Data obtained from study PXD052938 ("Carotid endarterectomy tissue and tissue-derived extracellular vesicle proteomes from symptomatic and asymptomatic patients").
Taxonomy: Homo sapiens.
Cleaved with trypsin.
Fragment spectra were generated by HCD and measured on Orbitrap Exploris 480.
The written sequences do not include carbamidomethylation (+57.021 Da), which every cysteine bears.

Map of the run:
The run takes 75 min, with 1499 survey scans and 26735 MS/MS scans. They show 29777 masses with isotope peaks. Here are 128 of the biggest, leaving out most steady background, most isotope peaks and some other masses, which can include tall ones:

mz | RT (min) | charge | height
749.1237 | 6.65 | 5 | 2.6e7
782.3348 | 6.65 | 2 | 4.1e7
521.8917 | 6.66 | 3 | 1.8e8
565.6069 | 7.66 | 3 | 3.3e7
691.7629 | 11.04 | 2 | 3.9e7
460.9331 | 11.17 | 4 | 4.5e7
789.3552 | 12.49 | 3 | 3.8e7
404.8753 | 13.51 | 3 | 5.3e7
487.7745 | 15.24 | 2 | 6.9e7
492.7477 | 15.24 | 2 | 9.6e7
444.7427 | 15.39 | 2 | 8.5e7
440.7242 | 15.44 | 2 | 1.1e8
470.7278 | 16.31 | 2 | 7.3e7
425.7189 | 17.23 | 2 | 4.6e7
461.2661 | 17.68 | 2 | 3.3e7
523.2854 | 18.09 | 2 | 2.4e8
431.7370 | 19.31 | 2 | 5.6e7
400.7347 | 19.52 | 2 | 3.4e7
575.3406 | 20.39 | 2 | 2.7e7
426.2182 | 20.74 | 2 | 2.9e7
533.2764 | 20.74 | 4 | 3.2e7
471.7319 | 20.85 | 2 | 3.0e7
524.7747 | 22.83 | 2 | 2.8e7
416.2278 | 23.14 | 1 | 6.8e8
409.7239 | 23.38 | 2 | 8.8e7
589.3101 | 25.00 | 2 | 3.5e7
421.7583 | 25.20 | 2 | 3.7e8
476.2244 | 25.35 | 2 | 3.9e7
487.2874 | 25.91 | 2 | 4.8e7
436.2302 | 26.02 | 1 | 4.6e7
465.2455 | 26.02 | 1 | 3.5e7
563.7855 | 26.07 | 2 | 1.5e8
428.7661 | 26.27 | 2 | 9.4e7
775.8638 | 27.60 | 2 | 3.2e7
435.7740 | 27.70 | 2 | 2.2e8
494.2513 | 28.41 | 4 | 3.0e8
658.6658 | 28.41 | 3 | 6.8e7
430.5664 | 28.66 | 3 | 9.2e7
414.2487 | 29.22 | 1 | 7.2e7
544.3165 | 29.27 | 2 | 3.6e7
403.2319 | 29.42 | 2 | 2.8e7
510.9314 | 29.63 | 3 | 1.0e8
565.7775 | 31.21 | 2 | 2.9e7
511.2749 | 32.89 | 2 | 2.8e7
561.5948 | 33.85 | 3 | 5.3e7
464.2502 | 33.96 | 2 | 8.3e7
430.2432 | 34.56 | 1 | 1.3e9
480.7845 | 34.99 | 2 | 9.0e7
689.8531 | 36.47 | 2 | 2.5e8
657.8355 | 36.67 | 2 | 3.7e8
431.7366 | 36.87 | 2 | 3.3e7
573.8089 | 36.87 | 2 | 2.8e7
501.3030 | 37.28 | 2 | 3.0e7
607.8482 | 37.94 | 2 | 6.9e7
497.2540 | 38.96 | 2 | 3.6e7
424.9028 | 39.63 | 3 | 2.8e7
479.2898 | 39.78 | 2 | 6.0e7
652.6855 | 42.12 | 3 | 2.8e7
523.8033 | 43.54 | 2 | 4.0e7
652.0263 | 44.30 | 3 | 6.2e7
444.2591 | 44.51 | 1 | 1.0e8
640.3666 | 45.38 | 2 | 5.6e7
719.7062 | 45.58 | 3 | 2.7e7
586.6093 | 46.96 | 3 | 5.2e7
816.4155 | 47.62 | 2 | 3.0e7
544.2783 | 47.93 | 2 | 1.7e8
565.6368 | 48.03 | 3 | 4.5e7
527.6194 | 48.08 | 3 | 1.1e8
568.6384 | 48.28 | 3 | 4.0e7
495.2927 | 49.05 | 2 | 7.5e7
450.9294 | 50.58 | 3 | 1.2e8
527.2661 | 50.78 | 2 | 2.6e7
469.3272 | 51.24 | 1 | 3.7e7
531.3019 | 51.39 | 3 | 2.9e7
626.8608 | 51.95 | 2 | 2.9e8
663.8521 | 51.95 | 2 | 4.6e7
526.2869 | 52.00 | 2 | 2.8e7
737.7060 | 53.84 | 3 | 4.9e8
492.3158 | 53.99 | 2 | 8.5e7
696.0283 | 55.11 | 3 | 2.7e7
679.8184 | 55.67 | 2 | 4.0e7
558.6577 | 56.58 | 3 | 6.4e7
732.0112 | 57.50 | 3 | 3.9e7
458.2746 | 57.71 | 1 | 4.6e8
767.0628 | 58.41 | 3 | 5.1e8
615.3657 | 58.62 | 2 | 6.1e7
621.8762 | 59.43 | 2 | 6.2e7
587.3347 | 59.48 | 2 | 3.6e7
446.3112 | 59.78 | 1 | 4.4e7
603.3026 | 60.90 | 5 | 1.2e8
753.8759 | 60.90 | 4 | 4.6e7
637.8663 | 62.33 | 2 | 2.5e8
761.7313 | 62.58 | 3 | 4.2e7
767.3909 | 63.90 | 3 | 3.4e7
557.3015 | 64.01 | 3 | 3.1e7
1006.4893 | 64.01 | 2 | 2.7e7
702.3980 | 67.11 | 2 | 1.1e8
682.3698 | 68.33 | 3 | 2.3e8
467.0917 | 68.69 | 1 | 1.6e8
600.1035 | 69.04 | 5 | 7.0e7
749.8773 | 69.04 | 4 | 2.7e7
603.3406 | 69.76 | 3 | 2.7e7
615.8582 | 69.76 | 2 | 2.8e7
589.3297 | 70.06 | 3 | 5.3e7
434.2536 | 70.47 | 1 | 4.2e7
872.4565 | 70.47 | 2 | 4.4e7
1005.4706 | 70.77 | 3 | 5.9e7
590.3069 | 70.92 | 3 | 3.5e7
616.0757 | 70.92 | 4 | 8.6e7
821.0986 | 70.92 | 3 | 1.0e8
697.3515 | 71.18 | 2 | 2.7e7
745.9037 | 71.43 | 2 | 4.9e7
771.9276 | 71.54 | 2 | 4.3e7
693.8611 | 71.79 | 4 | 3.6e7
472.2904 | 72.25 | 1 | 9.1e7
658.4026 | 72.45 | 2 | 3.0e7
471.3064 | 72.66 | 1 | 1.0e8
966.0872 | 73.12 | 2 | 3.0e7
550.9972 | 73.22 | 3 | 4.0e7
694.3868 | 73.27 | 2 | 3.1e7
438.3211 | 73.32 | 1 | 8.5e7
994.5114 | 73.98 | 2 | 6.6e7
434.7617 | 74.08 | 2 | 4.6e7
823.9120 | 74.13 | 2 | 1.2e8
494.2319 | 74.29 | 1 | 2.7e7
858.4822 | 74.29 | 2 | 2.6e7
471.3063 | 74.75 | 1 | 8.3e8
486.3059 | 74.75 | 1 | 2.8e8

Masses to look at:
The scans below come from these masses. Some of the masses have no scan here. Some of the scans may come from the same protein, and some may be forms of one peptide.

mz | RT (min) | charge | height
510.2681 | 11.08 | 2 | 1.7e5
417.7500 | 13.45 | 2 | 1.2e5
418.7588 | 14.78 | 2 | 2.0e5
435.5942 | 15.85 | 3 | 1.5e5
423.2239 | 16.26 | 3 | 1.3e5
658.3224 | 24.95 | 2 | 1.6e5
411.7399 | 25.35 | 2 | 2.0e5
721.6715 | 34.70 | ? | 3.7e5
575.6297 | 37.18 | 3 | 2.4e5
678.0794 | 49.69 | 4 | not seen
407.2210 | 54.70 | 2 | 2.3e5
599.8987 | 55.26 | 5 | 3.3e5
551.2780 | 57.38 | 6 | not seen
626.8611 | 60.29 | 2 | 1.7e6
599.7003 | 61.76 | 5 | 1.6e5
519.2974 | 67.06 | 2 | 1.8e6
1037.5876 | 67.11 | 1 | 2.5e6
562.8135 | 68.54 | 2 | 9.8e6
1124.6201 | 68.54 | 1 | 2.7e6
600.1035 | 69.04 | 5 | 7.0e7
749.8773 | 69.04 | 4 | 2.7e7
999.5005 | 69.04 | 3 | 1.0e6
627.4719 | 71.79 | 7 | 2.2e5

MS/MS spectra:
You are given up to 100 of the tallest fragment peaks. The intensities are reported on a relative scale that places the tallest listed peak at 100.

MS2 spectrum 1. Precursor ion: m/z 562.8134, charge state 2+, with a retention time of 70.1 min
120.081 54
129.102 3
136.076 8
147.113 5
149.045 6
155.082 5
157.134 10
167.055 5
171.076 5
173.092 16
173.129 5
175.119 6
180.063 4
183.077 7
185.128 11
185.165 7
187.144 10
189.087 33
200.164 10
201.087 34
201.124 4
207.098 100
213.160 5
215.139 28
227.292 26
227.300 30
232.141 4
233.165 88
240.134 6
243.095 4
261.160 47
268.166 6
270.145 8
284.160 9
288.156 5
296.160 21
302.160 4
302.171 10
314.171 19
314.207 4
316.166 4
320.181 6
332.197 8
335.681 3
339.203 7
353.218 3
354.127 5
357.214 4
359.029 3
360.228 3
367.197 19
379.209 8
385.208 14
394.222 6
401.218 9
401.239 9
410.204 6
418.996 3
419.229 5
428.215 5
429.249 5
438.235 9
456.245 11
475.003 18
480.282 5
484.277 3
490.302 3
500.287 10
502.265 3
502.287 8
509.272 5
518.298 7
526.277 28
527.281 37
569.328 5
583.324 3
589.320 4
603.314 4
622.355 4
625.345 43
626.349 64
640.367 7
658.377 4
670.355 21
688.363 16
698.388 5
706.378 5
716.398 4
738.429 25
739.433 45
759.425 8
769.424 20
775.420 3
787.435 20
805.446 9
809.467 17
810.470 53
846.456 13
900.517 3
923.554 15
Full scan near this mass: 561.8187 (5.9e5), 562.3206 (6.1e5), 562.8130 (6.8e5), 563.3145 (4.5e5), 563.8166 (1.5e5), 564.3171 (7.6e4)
ID: FLASVSTVLTS
Assignment confidence: very high
From: Hemoglobin subunit alpha (HBA1, P69905) (or a close relative)
Peak labels:
- immonium F, 120.081
- y2-H2O, 189.087
- y2, 207.098
- a2, 233.165
- b2, 261.160
- int. VST-H2O, 270.145
- int. VST, 288.156
- y3-H2O, 302.171
- int. TVL, 314.207
- y3, 320.181
- b3, 332.197
- b4-H2O, 401.218
- y4-H2O, 401.239
- b4, 419.229
- a5, 490.302
- b5-H2O, 500.287
- y5-H2O, 502.287
- b5, 518.298
- y6-H2O, 589.320
- b7-H2O, 688.363
- b7, 706.378
- y8-H2O, 775.420
- b8-H2O, 787.435
- b8, 805.446
- y9-H2O, 846.456
- b9-H2O, 900.517

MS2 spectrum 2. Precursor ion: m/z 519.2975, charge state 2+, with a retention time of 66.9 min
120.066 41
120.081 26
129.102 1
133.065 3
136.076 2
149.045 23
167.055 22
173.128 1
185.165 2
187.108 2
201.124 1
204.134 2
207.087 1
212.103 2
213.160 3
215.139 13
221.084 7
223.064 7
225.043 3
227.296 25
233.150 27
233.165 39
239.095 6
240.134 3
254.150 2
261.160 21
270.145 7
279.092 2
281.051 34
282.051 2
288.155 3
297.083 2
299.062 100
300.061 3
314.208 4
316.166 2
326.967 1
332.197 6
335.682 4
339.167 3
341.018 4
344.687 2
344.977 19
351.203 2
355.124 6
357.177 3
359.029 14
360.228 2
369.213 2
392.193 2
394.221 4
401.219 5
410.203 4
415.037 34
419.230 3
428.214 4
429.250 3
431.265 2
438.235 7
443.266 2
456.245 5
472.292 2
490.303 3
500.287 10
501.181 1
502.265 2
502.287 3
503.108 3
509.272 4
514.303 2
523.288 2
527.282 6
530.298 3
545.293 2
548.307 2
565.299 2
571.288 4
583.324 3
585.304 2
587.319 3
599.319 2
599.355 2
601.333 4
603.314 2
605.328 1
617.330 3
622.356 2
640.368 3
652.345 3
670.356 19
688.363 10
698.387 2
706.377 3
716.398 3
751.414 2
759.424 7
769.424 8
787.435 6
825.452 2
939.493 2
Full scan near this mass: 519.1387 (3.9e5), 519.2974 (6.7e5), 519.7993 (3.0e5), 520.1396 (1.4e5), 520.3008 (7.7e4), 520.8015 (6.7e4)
Relative to scan 1, this peptide measures about 87.03 Da lighter. The peaks in common include scan 1's b2, b3, b4 and b7. Shifted by that mass: scan 1's y2 to 120.066 (y1 here), y3 to 233.150 (y2 here).
ID: FLASVSTVLT
Assignment confidence: very high
From: Hemoglobin subunit alpha (HBA1, P69905) (or a close relative)
Peak labels:
- y1, 120.066
- immonium F, 120.081
- y2-H2O, 215.139
- y2, 233.150
- a2, 233.165
- b2, 261.160
- int. VST-H2O, 270.145
- int. VST, 288.155
- y3-H2O, 314.208
- b3, 332.197
- b4-H2O, 401.219
- b4, 419.230
- b5-H2O, 500.287
- y5-H2O, 502.287
- b6-H2O, 587.319
- b6, 605.328
- b7-H2O, 688.363
- b7, 706.377
- y8-H2O, 759.424
- b8-H2O, 787.435

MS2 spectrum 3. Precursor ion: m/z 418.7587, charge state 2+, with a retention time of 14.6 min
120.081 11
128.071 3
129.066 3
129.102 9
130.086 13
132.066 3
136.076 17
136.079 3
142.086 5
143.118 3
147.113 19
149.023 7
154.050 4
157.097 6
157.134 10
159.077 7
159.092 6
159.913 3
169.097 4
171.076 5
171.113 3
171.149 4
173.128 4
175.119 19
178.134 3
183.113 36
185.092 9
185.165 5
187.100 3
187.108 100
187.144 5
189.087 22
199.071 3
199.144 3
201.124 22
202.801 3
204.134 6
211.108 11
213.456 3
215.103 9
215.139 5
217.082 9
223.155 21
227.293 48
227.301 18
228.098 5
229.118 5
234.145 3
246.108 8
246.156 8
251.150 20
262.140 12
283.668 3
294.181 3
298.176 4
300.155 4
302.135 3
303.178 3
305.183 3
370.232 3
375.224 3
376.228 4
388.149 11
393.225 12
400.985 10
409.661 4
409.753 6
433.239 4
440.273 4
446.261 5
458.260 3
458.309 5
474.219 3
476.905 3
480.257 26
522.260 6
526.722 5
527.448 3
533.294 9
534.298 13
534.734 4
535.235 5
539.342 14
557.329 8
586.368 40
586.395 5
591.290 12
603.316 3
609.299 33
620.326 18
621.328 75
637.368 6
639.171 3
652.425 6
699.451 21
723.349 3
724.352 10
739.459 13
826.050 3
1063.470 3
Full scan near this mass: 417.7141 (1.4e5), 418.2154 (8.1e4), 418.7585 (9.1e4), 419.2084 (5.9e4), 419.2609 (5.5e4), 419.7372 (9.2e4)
ID: PSIVHRK
Assignment confidence: moderate
From: Actin, cytoplasmic 2 (ACTG1, P63261) (or a close relative), if the peptide is right
Peak labels:
- y1-H2O, 129.102
- y1-NH3, 130.086
- y1, 147.113
- a2, 157.097
- b2, 185.092
- b3, 298.176
- y6(2+), 370.232
- parent-H2O(2+), 409.753
- y3, 440.273
- b5, 534.298
- y4, 539.342
- y5, 652.425
- y6, 739.459

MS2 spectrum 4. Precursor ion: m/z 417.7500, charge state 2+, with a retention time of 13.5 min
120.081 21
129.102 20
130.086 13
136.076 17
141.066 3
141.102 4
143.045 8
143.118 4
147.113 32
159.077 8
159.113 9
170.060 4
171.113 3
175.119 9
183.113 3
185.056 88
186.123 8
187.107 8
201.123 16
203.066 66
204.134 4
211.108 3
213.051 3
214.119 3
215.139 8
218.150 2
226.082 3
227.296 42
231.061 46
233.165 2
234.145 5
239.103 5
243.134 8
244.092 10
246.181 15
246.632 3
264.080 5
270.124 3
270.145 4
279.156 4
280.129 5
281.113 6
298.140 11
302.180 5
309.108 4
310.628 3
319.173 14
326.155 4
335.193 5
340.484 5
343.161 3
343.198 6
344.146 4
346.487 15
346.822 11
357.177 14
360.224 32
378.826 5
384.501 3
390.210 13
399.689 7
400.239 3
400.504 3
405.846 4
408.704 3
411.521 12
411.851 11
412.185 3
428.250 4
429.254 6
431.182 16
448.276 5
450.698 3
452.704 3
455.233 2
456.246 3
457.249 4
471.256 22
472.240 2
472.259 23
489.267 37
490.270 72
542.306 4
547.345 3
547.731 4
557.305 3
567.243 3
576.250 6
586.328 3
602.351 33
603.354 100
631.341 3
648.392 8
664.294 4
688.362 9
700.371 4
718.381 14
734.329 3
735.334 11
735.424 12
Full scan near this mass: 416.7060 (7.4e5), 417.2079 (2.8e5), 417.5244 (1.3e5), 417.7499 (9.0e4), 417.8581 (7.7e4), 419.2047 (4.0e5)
ID: VSTVLTSK
Assignment confidence: high
From: Hemoglobin subunit alpha (HBA1, P69905) (or a close relative)
Peak labels:
- y1-H2O, 129.102
- y1-NH3, 130.086
- y1, 147.113
- a2, 159.113
- b2, 187.107
- y2, 234.145
- b3-H2O, 270.145
- y3, 335.193
- y4, 448.276
- y5, 547.345
- y6, 648.392
- y7, 735.424

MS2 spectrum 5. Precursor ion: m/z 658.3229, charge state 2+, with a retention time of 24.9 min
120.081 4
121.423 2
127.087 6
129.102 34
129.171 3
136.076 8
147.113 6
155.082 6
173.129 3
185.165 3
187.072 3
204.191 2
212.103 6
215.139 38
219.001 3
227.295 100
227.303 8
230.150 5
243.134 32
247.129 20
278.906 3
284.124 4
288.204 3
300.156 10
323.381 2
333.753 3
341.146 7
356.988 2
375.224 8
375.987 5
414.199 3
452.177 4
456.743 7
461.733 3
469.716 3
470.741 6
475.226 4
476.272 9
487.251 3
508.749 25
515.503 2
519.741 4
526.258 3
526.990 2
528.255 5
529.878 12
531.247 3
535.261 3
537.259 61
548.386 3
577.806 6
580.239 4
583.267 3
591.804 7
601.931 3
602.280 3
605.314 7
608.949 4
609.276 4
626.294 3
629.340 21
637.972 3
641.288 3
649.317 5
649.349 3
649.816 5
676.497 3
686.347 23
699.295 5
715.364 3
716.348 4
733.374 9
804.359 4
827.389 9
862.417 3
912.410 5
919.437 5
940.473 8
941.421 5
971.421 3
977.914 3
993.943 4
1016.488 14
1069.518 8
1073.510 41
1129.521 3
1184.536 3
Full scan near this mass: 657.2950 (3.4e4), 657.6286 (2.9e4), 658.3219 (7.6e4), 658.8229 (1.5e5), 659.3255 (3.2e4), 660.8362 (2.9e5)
ID: LEGPGEQETKLD
Assignment confidence: very high
From: Equilibrative nucleoside transporter 1 (SLC29A1, Q99808)
Peak labels:
- int. GP-CO, 127.087
- int. GP, 155.082
- int. EG, 187.072
- int. GPG, 212.103
- a2, 215.139
- int. TK, 230.150
- b2, 243.134
- y2, 247.129
- int. EGP, 284.124
- b3, 300.156
- int. EGPG, 341.146
- y3, 375.224
- y4, 476.272
- int. QETK, 487.251
- y9(2+), 508.749
- b10-H2O(2+), 526.258
- y10-H2O(2+), 528.255
- b10(2+), 535.261
- y10(2+), 537.259
- b6, 583.267
- b11(2+), 591.804
- y5, 605.314
- parent-H2O(2+), 649.317
- parent-H2O(2+) 13C, 649.816
- y6-H2O, 715.364
- y6-NH3, 716.348
- y6, 733.374
- y7, 862.417
- y8, 919.437
- b9, 941.421
- y9, 1016.488
- b10, 1069.518
- y10, 1073.510
- y11-H2O, 1184.536

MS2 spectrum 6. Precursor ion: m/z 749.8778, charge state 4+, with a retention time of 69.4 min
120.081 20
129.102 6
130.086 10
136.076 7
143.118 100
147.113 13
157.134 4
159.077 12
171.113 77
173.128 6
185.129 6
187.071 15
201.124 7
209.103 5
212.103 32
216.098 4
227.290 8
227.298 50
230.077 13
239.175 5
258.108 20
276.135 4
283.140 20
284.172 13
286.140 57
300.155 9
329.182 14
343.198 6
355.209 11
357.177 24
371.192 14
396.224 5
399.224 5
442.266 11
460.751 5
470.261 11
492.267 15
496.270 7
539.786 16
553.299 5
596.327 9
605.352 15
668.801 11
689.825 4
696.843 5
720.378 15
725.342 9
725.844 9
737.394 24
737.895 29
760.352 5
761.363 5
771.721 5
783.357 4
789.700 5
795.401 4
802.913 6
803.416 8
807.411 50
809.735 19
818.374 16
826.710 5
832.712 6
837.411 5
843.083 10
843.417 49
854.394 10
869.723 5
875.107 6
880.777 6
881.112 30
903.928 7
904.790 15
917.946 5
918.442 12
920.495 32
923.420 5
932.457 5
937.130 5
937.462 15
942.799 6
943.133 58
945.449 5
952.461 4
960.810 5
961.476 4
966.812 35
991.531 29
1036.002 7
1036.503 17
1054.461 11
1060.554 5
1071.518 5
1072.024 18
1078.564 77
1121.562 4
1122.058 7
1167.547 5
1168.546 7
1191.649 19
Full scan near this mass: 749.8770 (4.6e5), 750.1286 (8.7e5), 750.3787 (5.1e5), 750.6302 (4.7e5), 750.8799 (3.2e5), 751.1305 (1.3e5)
ID: VADALTNAVAHVDDMPNALSALSDLHAHK
Assignment confidence: very high
From: Hemoglobin subunit alpha (HBA1, P69905) (or a close relative)
Peak labels:
- y1-H2O, 129.102
- y1-NH3, 130.086
- a2, 143.118
- y1, 147.113
- int. AL-CO, 157.134
- int. SA, 159.077
- b2, 171.113
- int. LS-CO, 173.128
- int. AL, 185.129
- int. AD, 187.071
- int. LS, 201.124
- int. AH, 209.103
- int. PN, 212.103
- int. TN, 216.098
- int. ADA, 258.108
- int. PNA, 283.140
- y2, 284.172
- b3, 286.140
- int. DAL, 300.155
- a4, 329.182
- int. ALSA, 343.198
- y3, 355.209
- b4, 357.177
- int. ADAL, 371.192
- int. PNAL, 396.224
- a5, 442.266
- y8(2+), 460.751
- b5, 470.261
- y4, 492.267
- y9(2+), 496.270
- y10(2+), 539.786
- b6-H2O, 553.299
- y11(2+), 596.327
- y5, 605.352
- b14(2+), 696.843
- y6, 720.378
- y14(2+), 737.394
- y14(2+) 13C, 737.895
- y15(2+), 802.913
- y15(2+) 13C, 803.416
- y7, 807.411
- y24(3+), 843.083
- y25(3+), 880.777
- y17(2+), 917.946
- y8, 920.495
- y27(3+), 942.799
- y9, 991.531
- y19(2+), 1036.002
- y19(2+) 13C, 1036.503
- y10-H2O, 1060.554
- y20(2+), 1071.518
- y10, 1078.564
- y11, 1191.649

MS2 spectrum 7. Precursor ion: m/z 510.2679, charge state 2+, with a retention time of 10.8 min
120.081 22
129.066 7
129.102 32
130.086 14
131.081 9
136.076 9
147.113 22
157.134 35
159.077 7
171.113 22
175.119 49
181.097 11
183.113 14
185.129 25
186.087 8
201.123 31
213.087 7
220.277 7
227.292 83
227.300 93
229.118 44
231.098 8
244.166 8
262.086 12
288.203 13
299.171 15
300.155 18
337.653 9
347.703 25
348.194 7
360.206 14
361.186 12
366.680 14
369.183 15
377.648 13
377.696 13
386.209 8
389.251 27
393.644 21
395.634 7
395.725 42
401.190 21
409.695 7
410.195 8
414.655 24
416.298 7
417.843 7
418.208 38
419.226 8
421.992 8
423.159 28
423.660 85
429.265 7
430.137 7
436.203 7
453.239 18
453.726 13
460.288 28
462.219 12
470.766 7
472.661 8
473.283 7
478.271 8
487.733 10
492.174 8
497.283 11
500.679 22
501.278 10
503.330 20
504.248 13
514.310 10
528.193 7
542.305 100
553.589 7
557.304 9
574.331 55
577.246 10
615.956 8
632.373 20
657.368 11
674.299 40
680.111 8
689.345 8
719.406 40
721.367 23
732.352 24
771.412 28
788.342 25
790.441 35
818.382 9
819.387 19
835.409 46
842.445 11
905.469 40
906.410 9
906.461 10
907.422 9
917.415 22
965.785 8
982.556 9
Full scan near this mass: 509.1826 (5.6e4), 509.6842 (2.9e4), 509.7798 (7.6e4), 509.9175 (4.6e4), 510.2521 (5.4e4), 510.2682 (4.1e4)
ID: LANM(ox)NATIR
Assignment confidence: very high
From: Ferroportin (SLC40A1, Q9NP59)
Peak labels:
- a2, 157.134
- y1, 175.119
- b2, 185.129
- y2, 288.203
- b3, 299.171
- y6(2+), 361.186
- y7-CH4SO(2+), 386.209
- y3, 389.251
- y7-NH3(2+), 409.695
- y7(2+), 418.208
- y8(2+), 453.726
- y4, 460.288
- parent-CH4SO(2+), 478.271
- y5-NH3, 557.304
- y5, 574.331
- y6-CH4SO, 657.368
- y6, 721.367
- y7-CH4SO, 771.412
- y7-NH3, 818.382
- y7, 835.409
- y8-CH4SO, 842.445

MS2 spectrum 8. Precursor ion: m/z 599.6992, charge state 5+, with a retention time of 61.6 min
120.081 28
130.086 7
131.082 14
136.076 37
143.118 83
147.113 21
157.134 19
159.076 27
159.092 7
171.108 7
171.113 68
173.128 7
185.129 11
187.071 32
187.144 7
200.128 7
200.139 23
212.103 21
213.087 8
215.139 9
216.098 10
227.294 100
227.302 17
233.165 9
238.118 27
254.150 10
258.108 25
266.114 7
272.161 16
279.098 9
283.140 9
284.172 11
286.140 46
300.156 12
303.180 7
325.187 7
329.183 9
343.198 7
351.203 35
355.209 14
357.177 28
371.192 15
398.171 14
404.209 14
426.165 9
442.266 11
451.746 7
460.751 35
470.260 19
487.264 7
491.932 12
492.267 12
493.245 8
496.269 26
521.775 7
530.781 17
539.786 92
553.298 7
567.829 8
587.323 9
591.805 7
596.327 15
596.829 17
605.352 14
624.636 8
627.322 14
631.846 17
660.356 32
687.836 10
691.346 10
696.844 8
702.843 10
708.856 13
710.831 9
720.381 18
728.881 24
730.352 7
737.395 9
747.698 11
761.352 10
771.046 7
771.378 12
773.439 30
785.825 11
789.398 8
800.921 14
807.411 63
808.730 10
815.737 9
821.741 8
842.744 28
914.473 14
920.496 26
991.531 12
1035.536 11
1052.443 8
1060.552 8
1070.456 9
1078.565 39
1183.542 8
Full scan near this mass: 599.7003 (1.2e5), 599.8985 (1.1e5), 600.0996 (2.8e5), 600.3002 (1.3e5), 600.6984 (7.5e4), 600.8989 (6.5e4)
ID: VADALT(-h2o)NAVAHVDDM(ox)PNALSALSDLHAHK
Assignment confidence: very low
Lower-ranked matches: VADALTNAVAHVD(-h2o)DM(ox)PNALSALSDLHAHK (very low); VADALTNAVAHVDD(-h2o)M(ox)PNALSALSDLHAHK (very low)
Same sequence; the site is what is uncertain.
From: Hemoglobin subunit alpha (HBA1, P69905) (or a close relative)
Peak labels (best match):
- y1-NH3, 130.086
- int. SA-CO, 131.082
- a2, 143.118
- y1, 147.113
- int. AL-CO, 157.134
- int. SA, 159.076
- b2, 171.113
- int. AL, 185.129
- int. AD, 187.071
- int. PN, 212.103
- int. ALS-H2O, 254.150
- int. ADA, 258.108
- int. ALS, 272.161
- int. PNA, 283.140
- y2, 284.172
- b3, 286.140
- int. DAL, 300.156
- y5(2+), 303.180
- a4, 329.183
- int. ALSA, 343.198
- y3, 355.209
- b4, 357.177
- int. ADAL, 371.192
- y7(2+), 404.209
- a5, 442.266
- y8-H2O(2+), 451.746
- y8(2+), 460.751
- b5, 470.260
- y9-H2O(2+), 487.264
- y14(3+), 491.932
- y4, 492.267
- y9(2+), 496.269
- y10-H2O(2+), 530.781
- y10(2+), 539.786
- b6, 553.298
- y11-H2O(2+), 587.323
- y11(2+), 596.327
- y11(2+) 13C, 596.829
- y5, 605.352
- y12(2+), 631.846
- b14(2+), 687.836
- y6, 720.381
- y14-NH3(2+), 728.881
- y14(2+), 737.395
- b15(2+), 761.352
- y7-H2O, 789.398
- y7, 807.411
- y8, 920.496
- y9, 991.531
- y10-H2O, 1060.552
- y10, 1078.565

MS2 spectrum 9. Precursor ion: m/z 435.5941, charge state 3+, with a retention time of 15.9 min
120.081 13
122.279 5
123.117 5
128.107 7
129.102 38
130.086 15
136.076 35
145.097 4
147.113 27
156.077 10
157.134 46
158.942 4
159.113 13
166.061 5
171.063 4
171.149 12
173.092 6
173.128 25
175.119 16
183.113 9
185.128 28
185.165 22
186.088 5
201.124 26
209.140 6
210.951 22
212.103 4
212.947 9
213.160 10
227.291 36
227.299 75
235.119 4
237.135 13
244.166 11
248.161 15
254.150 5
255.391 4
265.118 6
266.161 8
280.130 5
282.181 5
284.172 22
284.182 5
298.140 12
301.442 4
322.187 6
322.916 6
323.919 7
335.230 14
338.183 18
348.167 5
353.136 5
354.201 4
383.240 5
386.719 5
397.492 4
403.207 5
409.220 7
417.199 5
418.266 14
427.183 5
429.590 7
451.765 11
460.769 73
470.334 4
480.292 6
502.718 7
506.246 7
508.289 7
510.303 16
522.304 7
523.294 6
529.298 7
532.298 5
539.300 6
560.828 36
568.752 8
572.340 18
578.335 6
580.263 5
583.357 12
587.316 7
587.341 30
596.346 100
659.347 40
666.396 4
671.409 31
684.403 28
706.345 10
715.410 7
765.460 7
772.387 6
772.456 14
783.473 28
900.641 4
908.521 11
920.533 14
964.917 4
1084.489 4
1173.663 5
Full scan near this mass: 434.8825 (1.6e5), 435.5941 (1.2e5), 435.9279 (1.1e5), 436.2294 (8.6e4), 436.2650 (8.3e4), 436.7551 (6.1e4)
ID: LATVHVTTVVHK
Assignment confidence: very high
From: Complement C5 (C5, P01031)
Peak labels:
- y1-H2O, 129.102
- y1-NH3, 130.086
- y1, 147.113
- a2, 157.134
- b2, 185.128
- y2-H2O, 266.161
- y2, 284.172
- int. TVH, 338.183
- y3, 383.240
- int. ATVH, 409.220
- parent-H2O(3+), 429.590
- y8-H2O(2+), 451.765
- y8(2+), 460.769
- y9(2+), 510.303
- b5, 522.304
- y10(2+), 560.828
- y5, 583.357
- y11-H2O(2+), 587.341
- y11(2+), 596.346
- y6-H2O, 666.396
- y6, 684.403
- y7-H2O, 765.460
- y7, 783.473
- y8, 920.533

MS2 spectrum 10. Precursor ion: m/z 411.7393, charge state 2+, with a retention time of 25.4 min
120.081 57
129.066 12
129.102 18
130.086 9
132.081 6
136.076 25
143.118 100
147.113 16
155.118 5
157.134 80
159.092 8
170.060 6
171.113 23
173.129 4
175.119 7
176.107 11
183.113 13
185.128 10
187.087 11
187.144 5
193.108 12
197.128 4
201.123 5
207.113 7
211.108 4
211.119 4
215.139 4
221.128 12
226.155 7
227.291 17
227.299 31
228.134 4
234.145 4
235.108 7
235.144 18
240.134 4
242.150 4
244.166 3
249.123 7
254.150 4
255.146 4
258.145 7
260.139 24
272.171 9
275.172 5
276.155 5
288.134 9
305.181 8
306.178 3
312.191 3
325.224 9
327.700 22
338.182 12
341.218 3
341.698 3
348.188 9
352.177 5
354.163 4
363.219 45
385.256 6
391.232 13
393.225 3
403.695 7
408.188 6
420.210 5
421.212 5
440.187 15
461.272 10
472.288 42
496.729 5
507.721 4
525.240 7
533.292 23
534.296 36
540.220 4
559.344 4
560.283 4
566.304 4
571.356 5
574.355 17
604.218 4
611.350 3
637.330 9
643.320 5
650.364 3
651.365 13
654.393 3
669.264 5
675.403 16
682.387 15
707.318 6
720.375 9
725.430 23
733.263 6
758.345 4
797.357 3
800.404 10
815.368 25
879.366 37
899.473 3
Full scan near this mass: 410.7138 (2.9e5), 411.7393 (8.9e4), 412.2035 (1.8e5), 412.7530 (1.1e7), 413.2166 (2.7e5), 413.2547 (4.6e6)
ID: FTIINSK
Assignment confidence: high
From: Embigin (EMB, Q6PCB8)
Peak labels:
- immonium F, 120.081
- y1-H2O, 129.102
- y1-NH3, 130.086
- y1, 147.113
- a2, 221.128
- y2, 234.145
- b2, 249.123
- y3, 348.188
- y4, 461.272
- y5, 574.355
- y6, 675.403
Probably co-isolated: VAYVSFGPHAGK (3+, m/z 411.55): b2 171.113, y3 275.172, y6 566.304, y8 800.404, y9 899.473

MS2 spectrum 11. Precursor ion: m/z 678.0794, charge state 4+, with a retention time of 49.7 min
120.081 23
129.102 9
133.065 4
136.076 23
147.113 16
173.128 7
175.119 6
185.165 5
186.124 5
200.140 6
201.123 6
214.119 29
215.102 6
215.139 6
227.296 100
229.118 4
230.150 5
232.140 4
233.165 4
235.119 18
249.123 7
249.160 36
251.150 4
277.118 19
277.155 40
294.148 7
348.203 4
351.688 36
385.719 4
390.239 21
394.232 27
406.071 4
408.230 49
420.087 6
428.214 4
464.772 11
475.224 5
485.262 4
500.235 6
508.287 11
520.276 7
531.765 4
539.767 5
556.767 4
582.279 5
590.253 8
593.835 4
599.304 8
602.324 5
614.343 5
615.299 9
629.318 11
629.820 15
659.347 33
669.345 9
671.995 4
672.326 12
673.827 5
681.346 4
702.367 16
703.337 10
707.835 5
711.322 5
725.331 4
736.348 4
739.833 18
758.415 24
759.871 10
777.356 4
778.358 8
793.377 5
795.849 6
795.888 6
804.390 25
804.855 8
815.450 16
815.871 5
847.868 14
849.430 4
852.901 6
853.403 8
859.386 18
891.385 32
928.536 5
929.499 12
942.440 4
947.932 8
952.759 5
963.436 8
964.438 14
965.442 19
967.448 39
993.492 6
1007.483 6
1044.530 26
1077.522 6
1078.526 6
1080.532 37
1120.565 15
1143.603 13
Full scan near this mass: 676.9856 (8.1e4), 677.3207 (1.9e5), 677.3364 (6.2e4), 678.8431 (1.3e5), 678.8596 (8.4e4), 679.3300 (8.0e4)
ID: HLHSLNLLSSEGGSDEHDINFLM(ox)K
Assignment confidence: high
From: Angiotensin-converting enzyme (ACE, P12821)
Peak labels:
- immonium F, 120.081
- y1-H2O, 129.102
- y1, 147.113
- b4-H2O(2+), 229.118
- y2-CH4SO, 230.150
- b2, 251.150
- y2, 294.148
- b6(2+), 351.688
- b7(2+), 408.230
- b8(2+), 464.772
- b9(2+), 508.287
- parent-NH3(4+), 673.827
- b6, 702.367
- y13-CH4SO(2+), 707.835
- y12(2+), 711.322
- y13(2+), 739.833
- b7, 815.450
- y15-CH4SO(2+), 815.871
- y15(2+), 847.868
- y16-CH4SO(2+), 859.386
- y16(2+), 891.385
- b8, 928.536
- y17(2+), 947.932

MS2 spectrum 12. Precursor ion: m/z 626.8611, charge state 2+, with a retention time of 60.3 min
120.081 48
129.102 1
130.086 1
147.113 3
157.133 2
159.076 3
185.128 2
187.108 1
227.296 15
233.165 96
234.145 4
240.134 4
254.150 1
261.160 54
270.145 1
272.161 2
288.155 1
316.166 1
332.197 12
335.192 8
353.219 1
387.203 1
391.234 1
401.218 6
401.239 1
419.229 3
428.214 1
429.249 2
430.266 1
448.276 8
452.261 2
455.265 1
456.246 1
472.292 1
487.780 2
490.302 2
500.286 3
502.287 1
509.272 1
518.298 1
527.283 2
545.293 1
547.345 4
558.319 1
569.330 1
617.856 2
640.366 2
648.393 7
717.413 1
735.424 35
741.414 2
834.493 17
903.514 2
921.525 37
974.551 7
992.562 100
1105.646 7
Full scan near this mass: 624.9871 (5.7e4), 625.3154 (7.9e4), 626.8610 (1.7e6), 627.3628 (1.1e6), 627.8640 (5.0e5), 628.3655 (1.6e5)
Against scan 1, the neutral mass is about 128.10 Da heavier. The peaks in common include that scan's b2, b3, b4 and b5. Moved by the same mass: that scan's y2 to 335.192 (y3 here), y3 to 448.276 (y4 here).
ID: FLASVSTVLTSK
Assignment confidence: very high
From: Hemoglobin subunit alpha (HBA1, P69905) (or a close relative)
Peak labels:
- immonium F, 120.081
- y1-H2O, 129.102
- y1-NH3, 130.086
- y1, 147.113
- int. LA-CO, 157.133
- int. AS, 159.076
- int. LA, 185.128
- int. SV, 187.108
- a2, 233.165
- y2, 234.145
- int. LAS-H2O, 254.150
- b2, 261.160
- int. VST-H2O, 270.145
- int. LAS, 272.161
- int. VST, 288.155
- b3, 332.197
- y3, 335.192
- a4, 391.234
- b4-H2O, 401.218
- int. STVL, 401.239
- b4, 419.229
- y4-H2O, 430.266
- y4, 448.276
- y9-H2O(2+), 452.261
- y10-H2O(2+), 487.780
- a5, 490.302
- b5-H2O, 500.286
- b5, 518.298
- y5, 547.345
- parent-H2O(2+), 617.856
- y6, 648.393
- y7-H2O, 717.413
- y7, 735.424
- y8, 834.493
- y9-H2O, 903.514
- y9, 921.525
- y10-H2O, 974.551
- y10, 992.562
- y11, 1105.646

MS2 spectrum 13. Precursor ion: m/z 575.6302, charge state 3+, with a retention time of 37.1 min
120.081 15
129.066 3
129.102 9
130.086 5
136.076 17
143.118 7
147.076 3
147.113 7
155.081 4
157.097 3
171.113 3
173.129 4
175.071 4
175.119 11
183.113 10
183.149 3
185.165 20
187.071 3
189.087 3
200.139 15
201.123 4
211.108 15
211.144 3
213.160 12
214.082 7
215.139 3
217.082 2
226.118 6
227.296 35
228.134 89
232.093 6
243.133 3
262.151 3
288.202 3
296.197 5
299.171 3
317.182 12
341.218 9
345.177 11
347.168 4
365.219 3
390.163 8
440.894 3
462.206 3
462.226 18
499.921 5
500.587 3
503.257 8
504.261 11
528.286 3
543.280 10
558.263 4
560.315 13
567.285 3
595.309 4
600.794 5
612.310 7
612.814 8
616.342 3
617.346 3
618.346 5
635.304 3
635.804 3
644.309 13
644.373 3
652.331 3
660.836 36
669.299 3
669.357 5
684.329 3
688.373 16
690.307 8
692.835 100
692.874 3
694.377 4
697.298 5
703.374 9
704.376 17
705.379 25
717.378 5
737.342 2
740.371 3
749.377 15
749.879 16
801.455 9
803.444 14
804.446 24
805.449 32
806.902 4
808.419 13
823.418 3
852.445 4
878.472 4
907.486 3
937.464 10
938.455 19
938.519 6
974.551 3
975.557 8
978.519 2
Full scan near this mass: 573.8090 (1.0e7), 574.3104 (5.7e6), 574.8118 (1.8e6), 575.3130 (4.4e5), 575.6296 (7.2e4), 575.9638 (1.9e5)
ID: LNLPSDM(ox)HIQGLQSR
Assignment confidence: very high
From: Carbonic anhydrase 12 (CA12, O43570)
Peak labels:
- y1, 175.119
- a2, 200.139
- b2-NH3, 211.108
- b2, 228.134
- y2, 262.151
- int. IQG, 299.171
- b3, 341.218
- y12(3+), 462.226
- y13(3+), 499.921
- y9(2+), 543.280
- y5, 560.315
- y10(2+), 600.794
- y11-CH4SO(2+), 612.310
- y11-CH4SO(2+) 13C, 612.814
- y11-H2O(2+), 635.304
- y11-H2O(2+) 13C, 635.804
- y11(2+), 644.309
- y12-CH4SO(2+), 660.836
- y6, 688.373
- y12(2+), 692.835
- int. PSDM(ox)HI, 697.298
- y13-CH4SO(2+), 717.378
- y13-H2O(2+), 740.371
- y13(2+), 749.377
- y13(2+) 13C, 749.879
- y7, 801.455
- y8, 938.519

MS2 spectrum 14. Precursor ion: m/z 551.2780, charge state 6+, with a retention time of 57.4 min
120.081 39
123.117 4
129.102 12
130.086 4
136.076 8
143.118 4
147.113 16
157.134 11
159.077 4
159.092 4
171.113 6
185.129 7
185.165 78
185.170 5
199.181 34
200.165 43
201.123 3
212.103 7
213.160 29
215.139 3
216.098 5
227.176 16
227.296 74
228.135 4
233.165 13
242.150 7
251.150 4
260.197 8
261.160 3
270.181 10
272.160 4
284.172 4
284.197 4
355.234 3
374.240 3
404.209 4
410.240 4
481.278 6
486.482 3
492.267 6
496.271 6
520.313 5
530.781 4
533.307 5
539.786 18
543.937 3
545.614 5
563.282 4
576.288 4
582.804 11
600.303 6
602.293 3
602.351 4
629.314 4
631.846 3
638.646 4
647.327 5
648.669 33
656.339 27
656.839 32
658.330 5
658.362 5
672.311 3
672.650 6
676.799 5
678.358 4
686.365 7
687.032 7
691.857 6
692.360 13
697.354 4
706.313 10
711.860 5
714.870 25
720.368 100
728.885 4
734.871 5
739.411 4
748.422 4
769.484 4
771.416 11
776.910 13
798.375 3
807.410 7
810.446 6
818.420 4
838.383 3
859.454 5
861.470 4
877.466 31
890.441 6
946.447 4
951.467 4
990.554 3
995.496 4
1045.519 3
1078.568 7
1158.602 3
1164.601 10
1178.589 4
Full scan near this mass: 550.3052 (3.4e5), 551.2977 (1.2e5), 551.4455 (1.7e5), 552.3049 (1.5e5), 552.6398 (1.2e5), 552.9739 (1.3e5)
ID: K(hex)VADALTNAVAHVDDM(ox)PNALSALSDLHAHK
Assignment confidence: very low
Lower-ranked matches: K(hex)VADALTNAVAHVDDMP(ox)NALSALSDLHAHK (very low)
Same sequence; the site is what is uncertain.
From: Hemoglobin subunit alpha (HBA1, P69905) (or a close relative), if the peptide is right
Peak labels (best match):
- y1-H2O, 129.102
- y1-NH3, 130.086
- y1, 147.113
- y2, 284.172
- y7(2+), 404.209
- y4, 492.267
- y9(2+), 496.271
- y10-H2O(2+), 530.781
- y10(2+), 539.786
- b4, 576.288
- b5-H2O, 629.314
- y12(2+), 631.846
- b5, 647.327
- y14-NH3(2+), 728.885
- y7, 807.410
- y10, 1078.568

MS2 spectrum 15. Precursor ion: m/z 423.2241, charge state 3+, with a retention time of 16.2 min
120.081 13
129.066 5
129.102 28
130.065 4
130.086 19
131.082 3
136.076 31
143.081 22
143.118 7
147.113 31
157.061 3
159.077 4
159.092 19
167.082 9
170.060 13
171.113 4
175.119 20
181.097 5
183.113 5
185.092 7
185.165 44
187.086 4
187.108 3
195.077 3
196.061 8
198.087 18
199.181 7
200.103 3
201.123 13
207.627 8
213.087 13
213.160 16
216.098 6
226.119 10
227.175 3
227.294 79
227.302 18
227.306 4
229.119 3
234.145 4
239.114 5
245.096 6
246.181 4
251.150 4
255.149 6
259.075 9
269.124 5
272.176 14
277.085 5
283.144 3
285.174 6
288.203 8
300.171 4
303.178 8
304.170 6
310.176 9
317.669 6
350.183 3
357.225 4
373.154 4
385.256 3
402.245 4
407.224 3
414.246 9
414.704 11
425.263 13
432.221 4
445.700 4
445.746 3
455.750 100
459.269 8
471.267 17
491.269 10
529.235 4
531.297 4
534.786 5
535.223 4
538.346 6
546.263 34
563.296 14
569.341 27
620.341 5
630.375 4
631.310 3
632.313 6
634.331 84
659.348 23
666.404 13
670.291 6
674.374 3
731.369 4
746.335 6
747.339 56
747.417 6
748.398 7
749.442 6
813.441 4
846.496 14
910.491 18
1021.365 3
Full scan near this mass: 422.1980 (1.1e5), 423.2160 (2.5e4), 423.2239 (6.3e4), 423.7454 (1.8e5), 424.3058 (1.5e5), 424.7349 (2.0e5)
ID: AAGSAPM(ox)QLHLR
Assignment confidence: very high
From: Apolipoprotein M (APOM, O95445)
Peak labels:
- b2, 143.081
- y1, 175.119
- int. AGS-H2O, 198.087
- b3, 200.103
- int. AGS, 216.098
- b4-H2O, 269.124
- y2, 288.203
- int. PM(ox)Q, 373.154
- y6(2+), 407.224
- y3, 425.263
- y7(2+), 455.750
- y8-CH4SO(2+), 459.269
- y8(2+), 491.269
- y10-CH4SO(2+), 531.297
- y9(2+), 534.786
- y4, 538.346
- y10(2+), 563.296
- parent(2+), 634.331
- y5, 666.404
- y6-CH4SO, 749.442
- y6, 813.441
- y7-CH4SO, 846.496
- y7, 910.491

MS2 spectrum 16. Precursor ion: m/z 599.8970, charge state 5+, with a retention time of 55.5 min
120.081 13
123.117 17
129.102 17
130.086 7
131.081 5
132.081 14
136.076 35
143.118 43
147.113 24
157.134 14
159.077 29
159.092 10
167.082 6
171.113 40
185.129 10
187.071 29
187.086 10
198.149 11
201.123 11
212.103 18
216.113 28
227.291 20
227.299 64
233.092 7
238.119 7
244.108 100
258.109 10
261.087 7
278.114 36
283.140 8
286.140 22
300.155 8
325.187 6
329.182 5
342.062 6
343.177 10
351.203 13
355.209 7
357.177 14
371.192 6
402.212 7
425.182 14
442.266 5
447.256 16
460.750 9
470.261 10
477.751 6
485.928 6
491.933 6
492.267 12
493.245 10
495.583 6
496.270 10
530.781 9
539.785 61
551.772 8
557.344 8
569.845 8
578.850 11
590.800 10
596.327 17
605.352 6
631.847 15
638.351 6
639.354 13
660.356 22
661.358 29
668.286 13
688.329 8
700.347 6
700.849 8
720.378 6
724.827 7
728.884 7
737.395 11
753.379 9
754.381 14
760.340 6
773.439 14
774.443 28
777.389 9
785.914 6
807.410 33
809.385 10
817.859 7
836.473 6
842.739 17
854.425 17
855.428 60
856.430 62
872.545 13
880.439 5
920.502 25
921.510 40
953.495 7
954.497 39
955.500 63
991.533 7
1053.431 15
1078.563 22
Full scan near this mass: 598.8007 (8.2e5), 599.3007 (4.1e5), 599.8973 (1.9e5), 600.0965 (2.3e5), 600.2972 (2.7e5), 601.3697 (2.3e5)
Relative to scan 6, this peptide measures about 1.03 Da lighter. The peaks in common include scan 6's y8, y8(2+), y9, y9(2+), y10, y10(2+), y11(2+) and y14(2+). Shifted by that mass, divided by the ion's charge: scan 6's y24(3+) to 842.739, y25(3+) to 880.439.
ID: VADALTN(-nh3)AVAHVDDM(ox)PNALSALSDLHAHK
Assignment confidence: low
Lower-ranked matches: VADALTNAVAHVDDM(ox)PN(-nh3)ALSALSDLHAHK (very low)
Same sequence; the site is what is uncertain.
From: Hemoglobin subunit alpha (HBA1, P69905) (or a close relative), if the peptide is right
Peak labels (best match):
- y1-H2O, 129.102
- y1-NH3, 130.086
- a2, 143.118
- y1, 147.113
- b2, 171.113
- int. ADA, 258.109
- int. PNA, 283.140
- b3, 286.140
- int. DAL, 300.155
- a4, 329.182
- y3, 355.209
- b4, 357.177
- int. ADAL, 371.192
- a5, 442.266
- y8(2+), 460.750
- b5, 470.261
- y14(3+), 491.933
- y4, 492.267
- y9(2+), 496.270
- y10-H2O(2+), 530.781
- y10(2+), 539.785
- y11(2+), 596.327
- y5, 605.352
- y12(2+), 631.847
- b14(2+), 688.329
- y6, 720.378
- y14-NH3(2+), 728.884
- y14(2+), 737.395
- y7, 807.410
- y24(3+), 842.739
- y25(3+), 880.439
- y8, 920.502
- y9, 991.533
- y10, 1078.563

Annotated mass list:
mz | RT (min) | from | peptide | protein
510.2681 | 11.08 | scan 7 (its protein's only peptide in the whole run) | LANM(ox)NATIR | SLC40A1 (rests on one peptide)
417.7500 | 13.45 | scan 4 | VSTVLTSK | HBA1 (or a close relative)
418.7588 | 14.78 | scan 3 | PSIVHRK (uncertain) | ACTG1 (or a close relative), if the peptide is right
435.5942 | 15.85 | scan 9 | LATVHVTTVVHK | C5
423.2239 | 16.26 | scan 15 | AAGSAPM(ox)QLHLR | APOM
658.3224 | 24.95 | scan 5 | LEGPGEQETKLD | SLC29A1
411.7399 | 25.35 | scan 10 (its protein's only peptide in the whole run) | FTIINSK | EMB (rests on one peptide)
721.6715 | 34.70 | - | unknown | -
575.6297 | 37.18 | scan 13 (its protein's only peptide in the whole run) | LNLPSDM(ox)HIQGLQSR | CA12 (rests on one peptide)
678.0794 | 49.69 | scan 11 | HLHSLNLLSSEGGSDEHDINFLM(ox)K | ACE
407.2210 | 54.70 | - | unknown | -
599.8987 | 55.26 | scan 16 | VADALTN(-nh3)AVAHVDDM(ox)PNALSALSDLHAHK (uncertain) | HBA1 (or a close relative), if the peptide is right
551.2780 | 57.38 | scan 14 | K(hex)VADALTNAVAHVDDM(ox)PNALSALSDLHAHK (only a guess) | HBA1 (or a close relative), if the peptide is right
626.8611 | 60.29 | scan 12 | FLASVSTVLTSK | HBA1 (or a close relative)
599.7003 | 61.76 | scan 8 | VADALT(-h2o)NAVAHVDDM(ox)PNALSALSDLHAHK (site uncertain) | HBA1 (or a close relative)
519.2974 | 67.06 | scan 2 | FLASVSTVLT | HBA1 (or a close relative)
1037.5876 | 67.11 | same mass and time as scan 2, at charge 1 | FLASVSTVLT | HBA1 (or a close relative)
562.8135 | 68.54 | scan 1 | FLASVSTVLTS | HBA1 (or a close relative)
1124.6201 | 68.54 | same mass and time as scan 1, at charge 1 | FLASVSTVLTS | HBA1 (or a close relative)
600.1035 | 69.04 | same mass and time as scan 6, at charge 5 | VADALTNAVAHVDDMPNALSALSDLHAHK | HBA1 (or a close relative)
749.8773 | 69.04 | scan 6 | VADALTNAVAHVDDMPNALSALSDLHAHK | HBA1 (or a close relative)
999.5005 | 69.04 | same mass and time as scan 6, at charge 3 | VADALTNAVAHVDDMPNALSALSDLHAHK | HBA1 (or a close relative)
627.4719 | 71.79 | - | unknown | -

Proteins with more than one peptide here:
- Scans 1, 2, 4, 6, 8 and 12: 5 peptides of Hemoglobin subunit alpha (HBA1, P69905). These scans cover residues 63-91 and 129-140 of its 142 residues. Scans 14 and 16 may belong here too.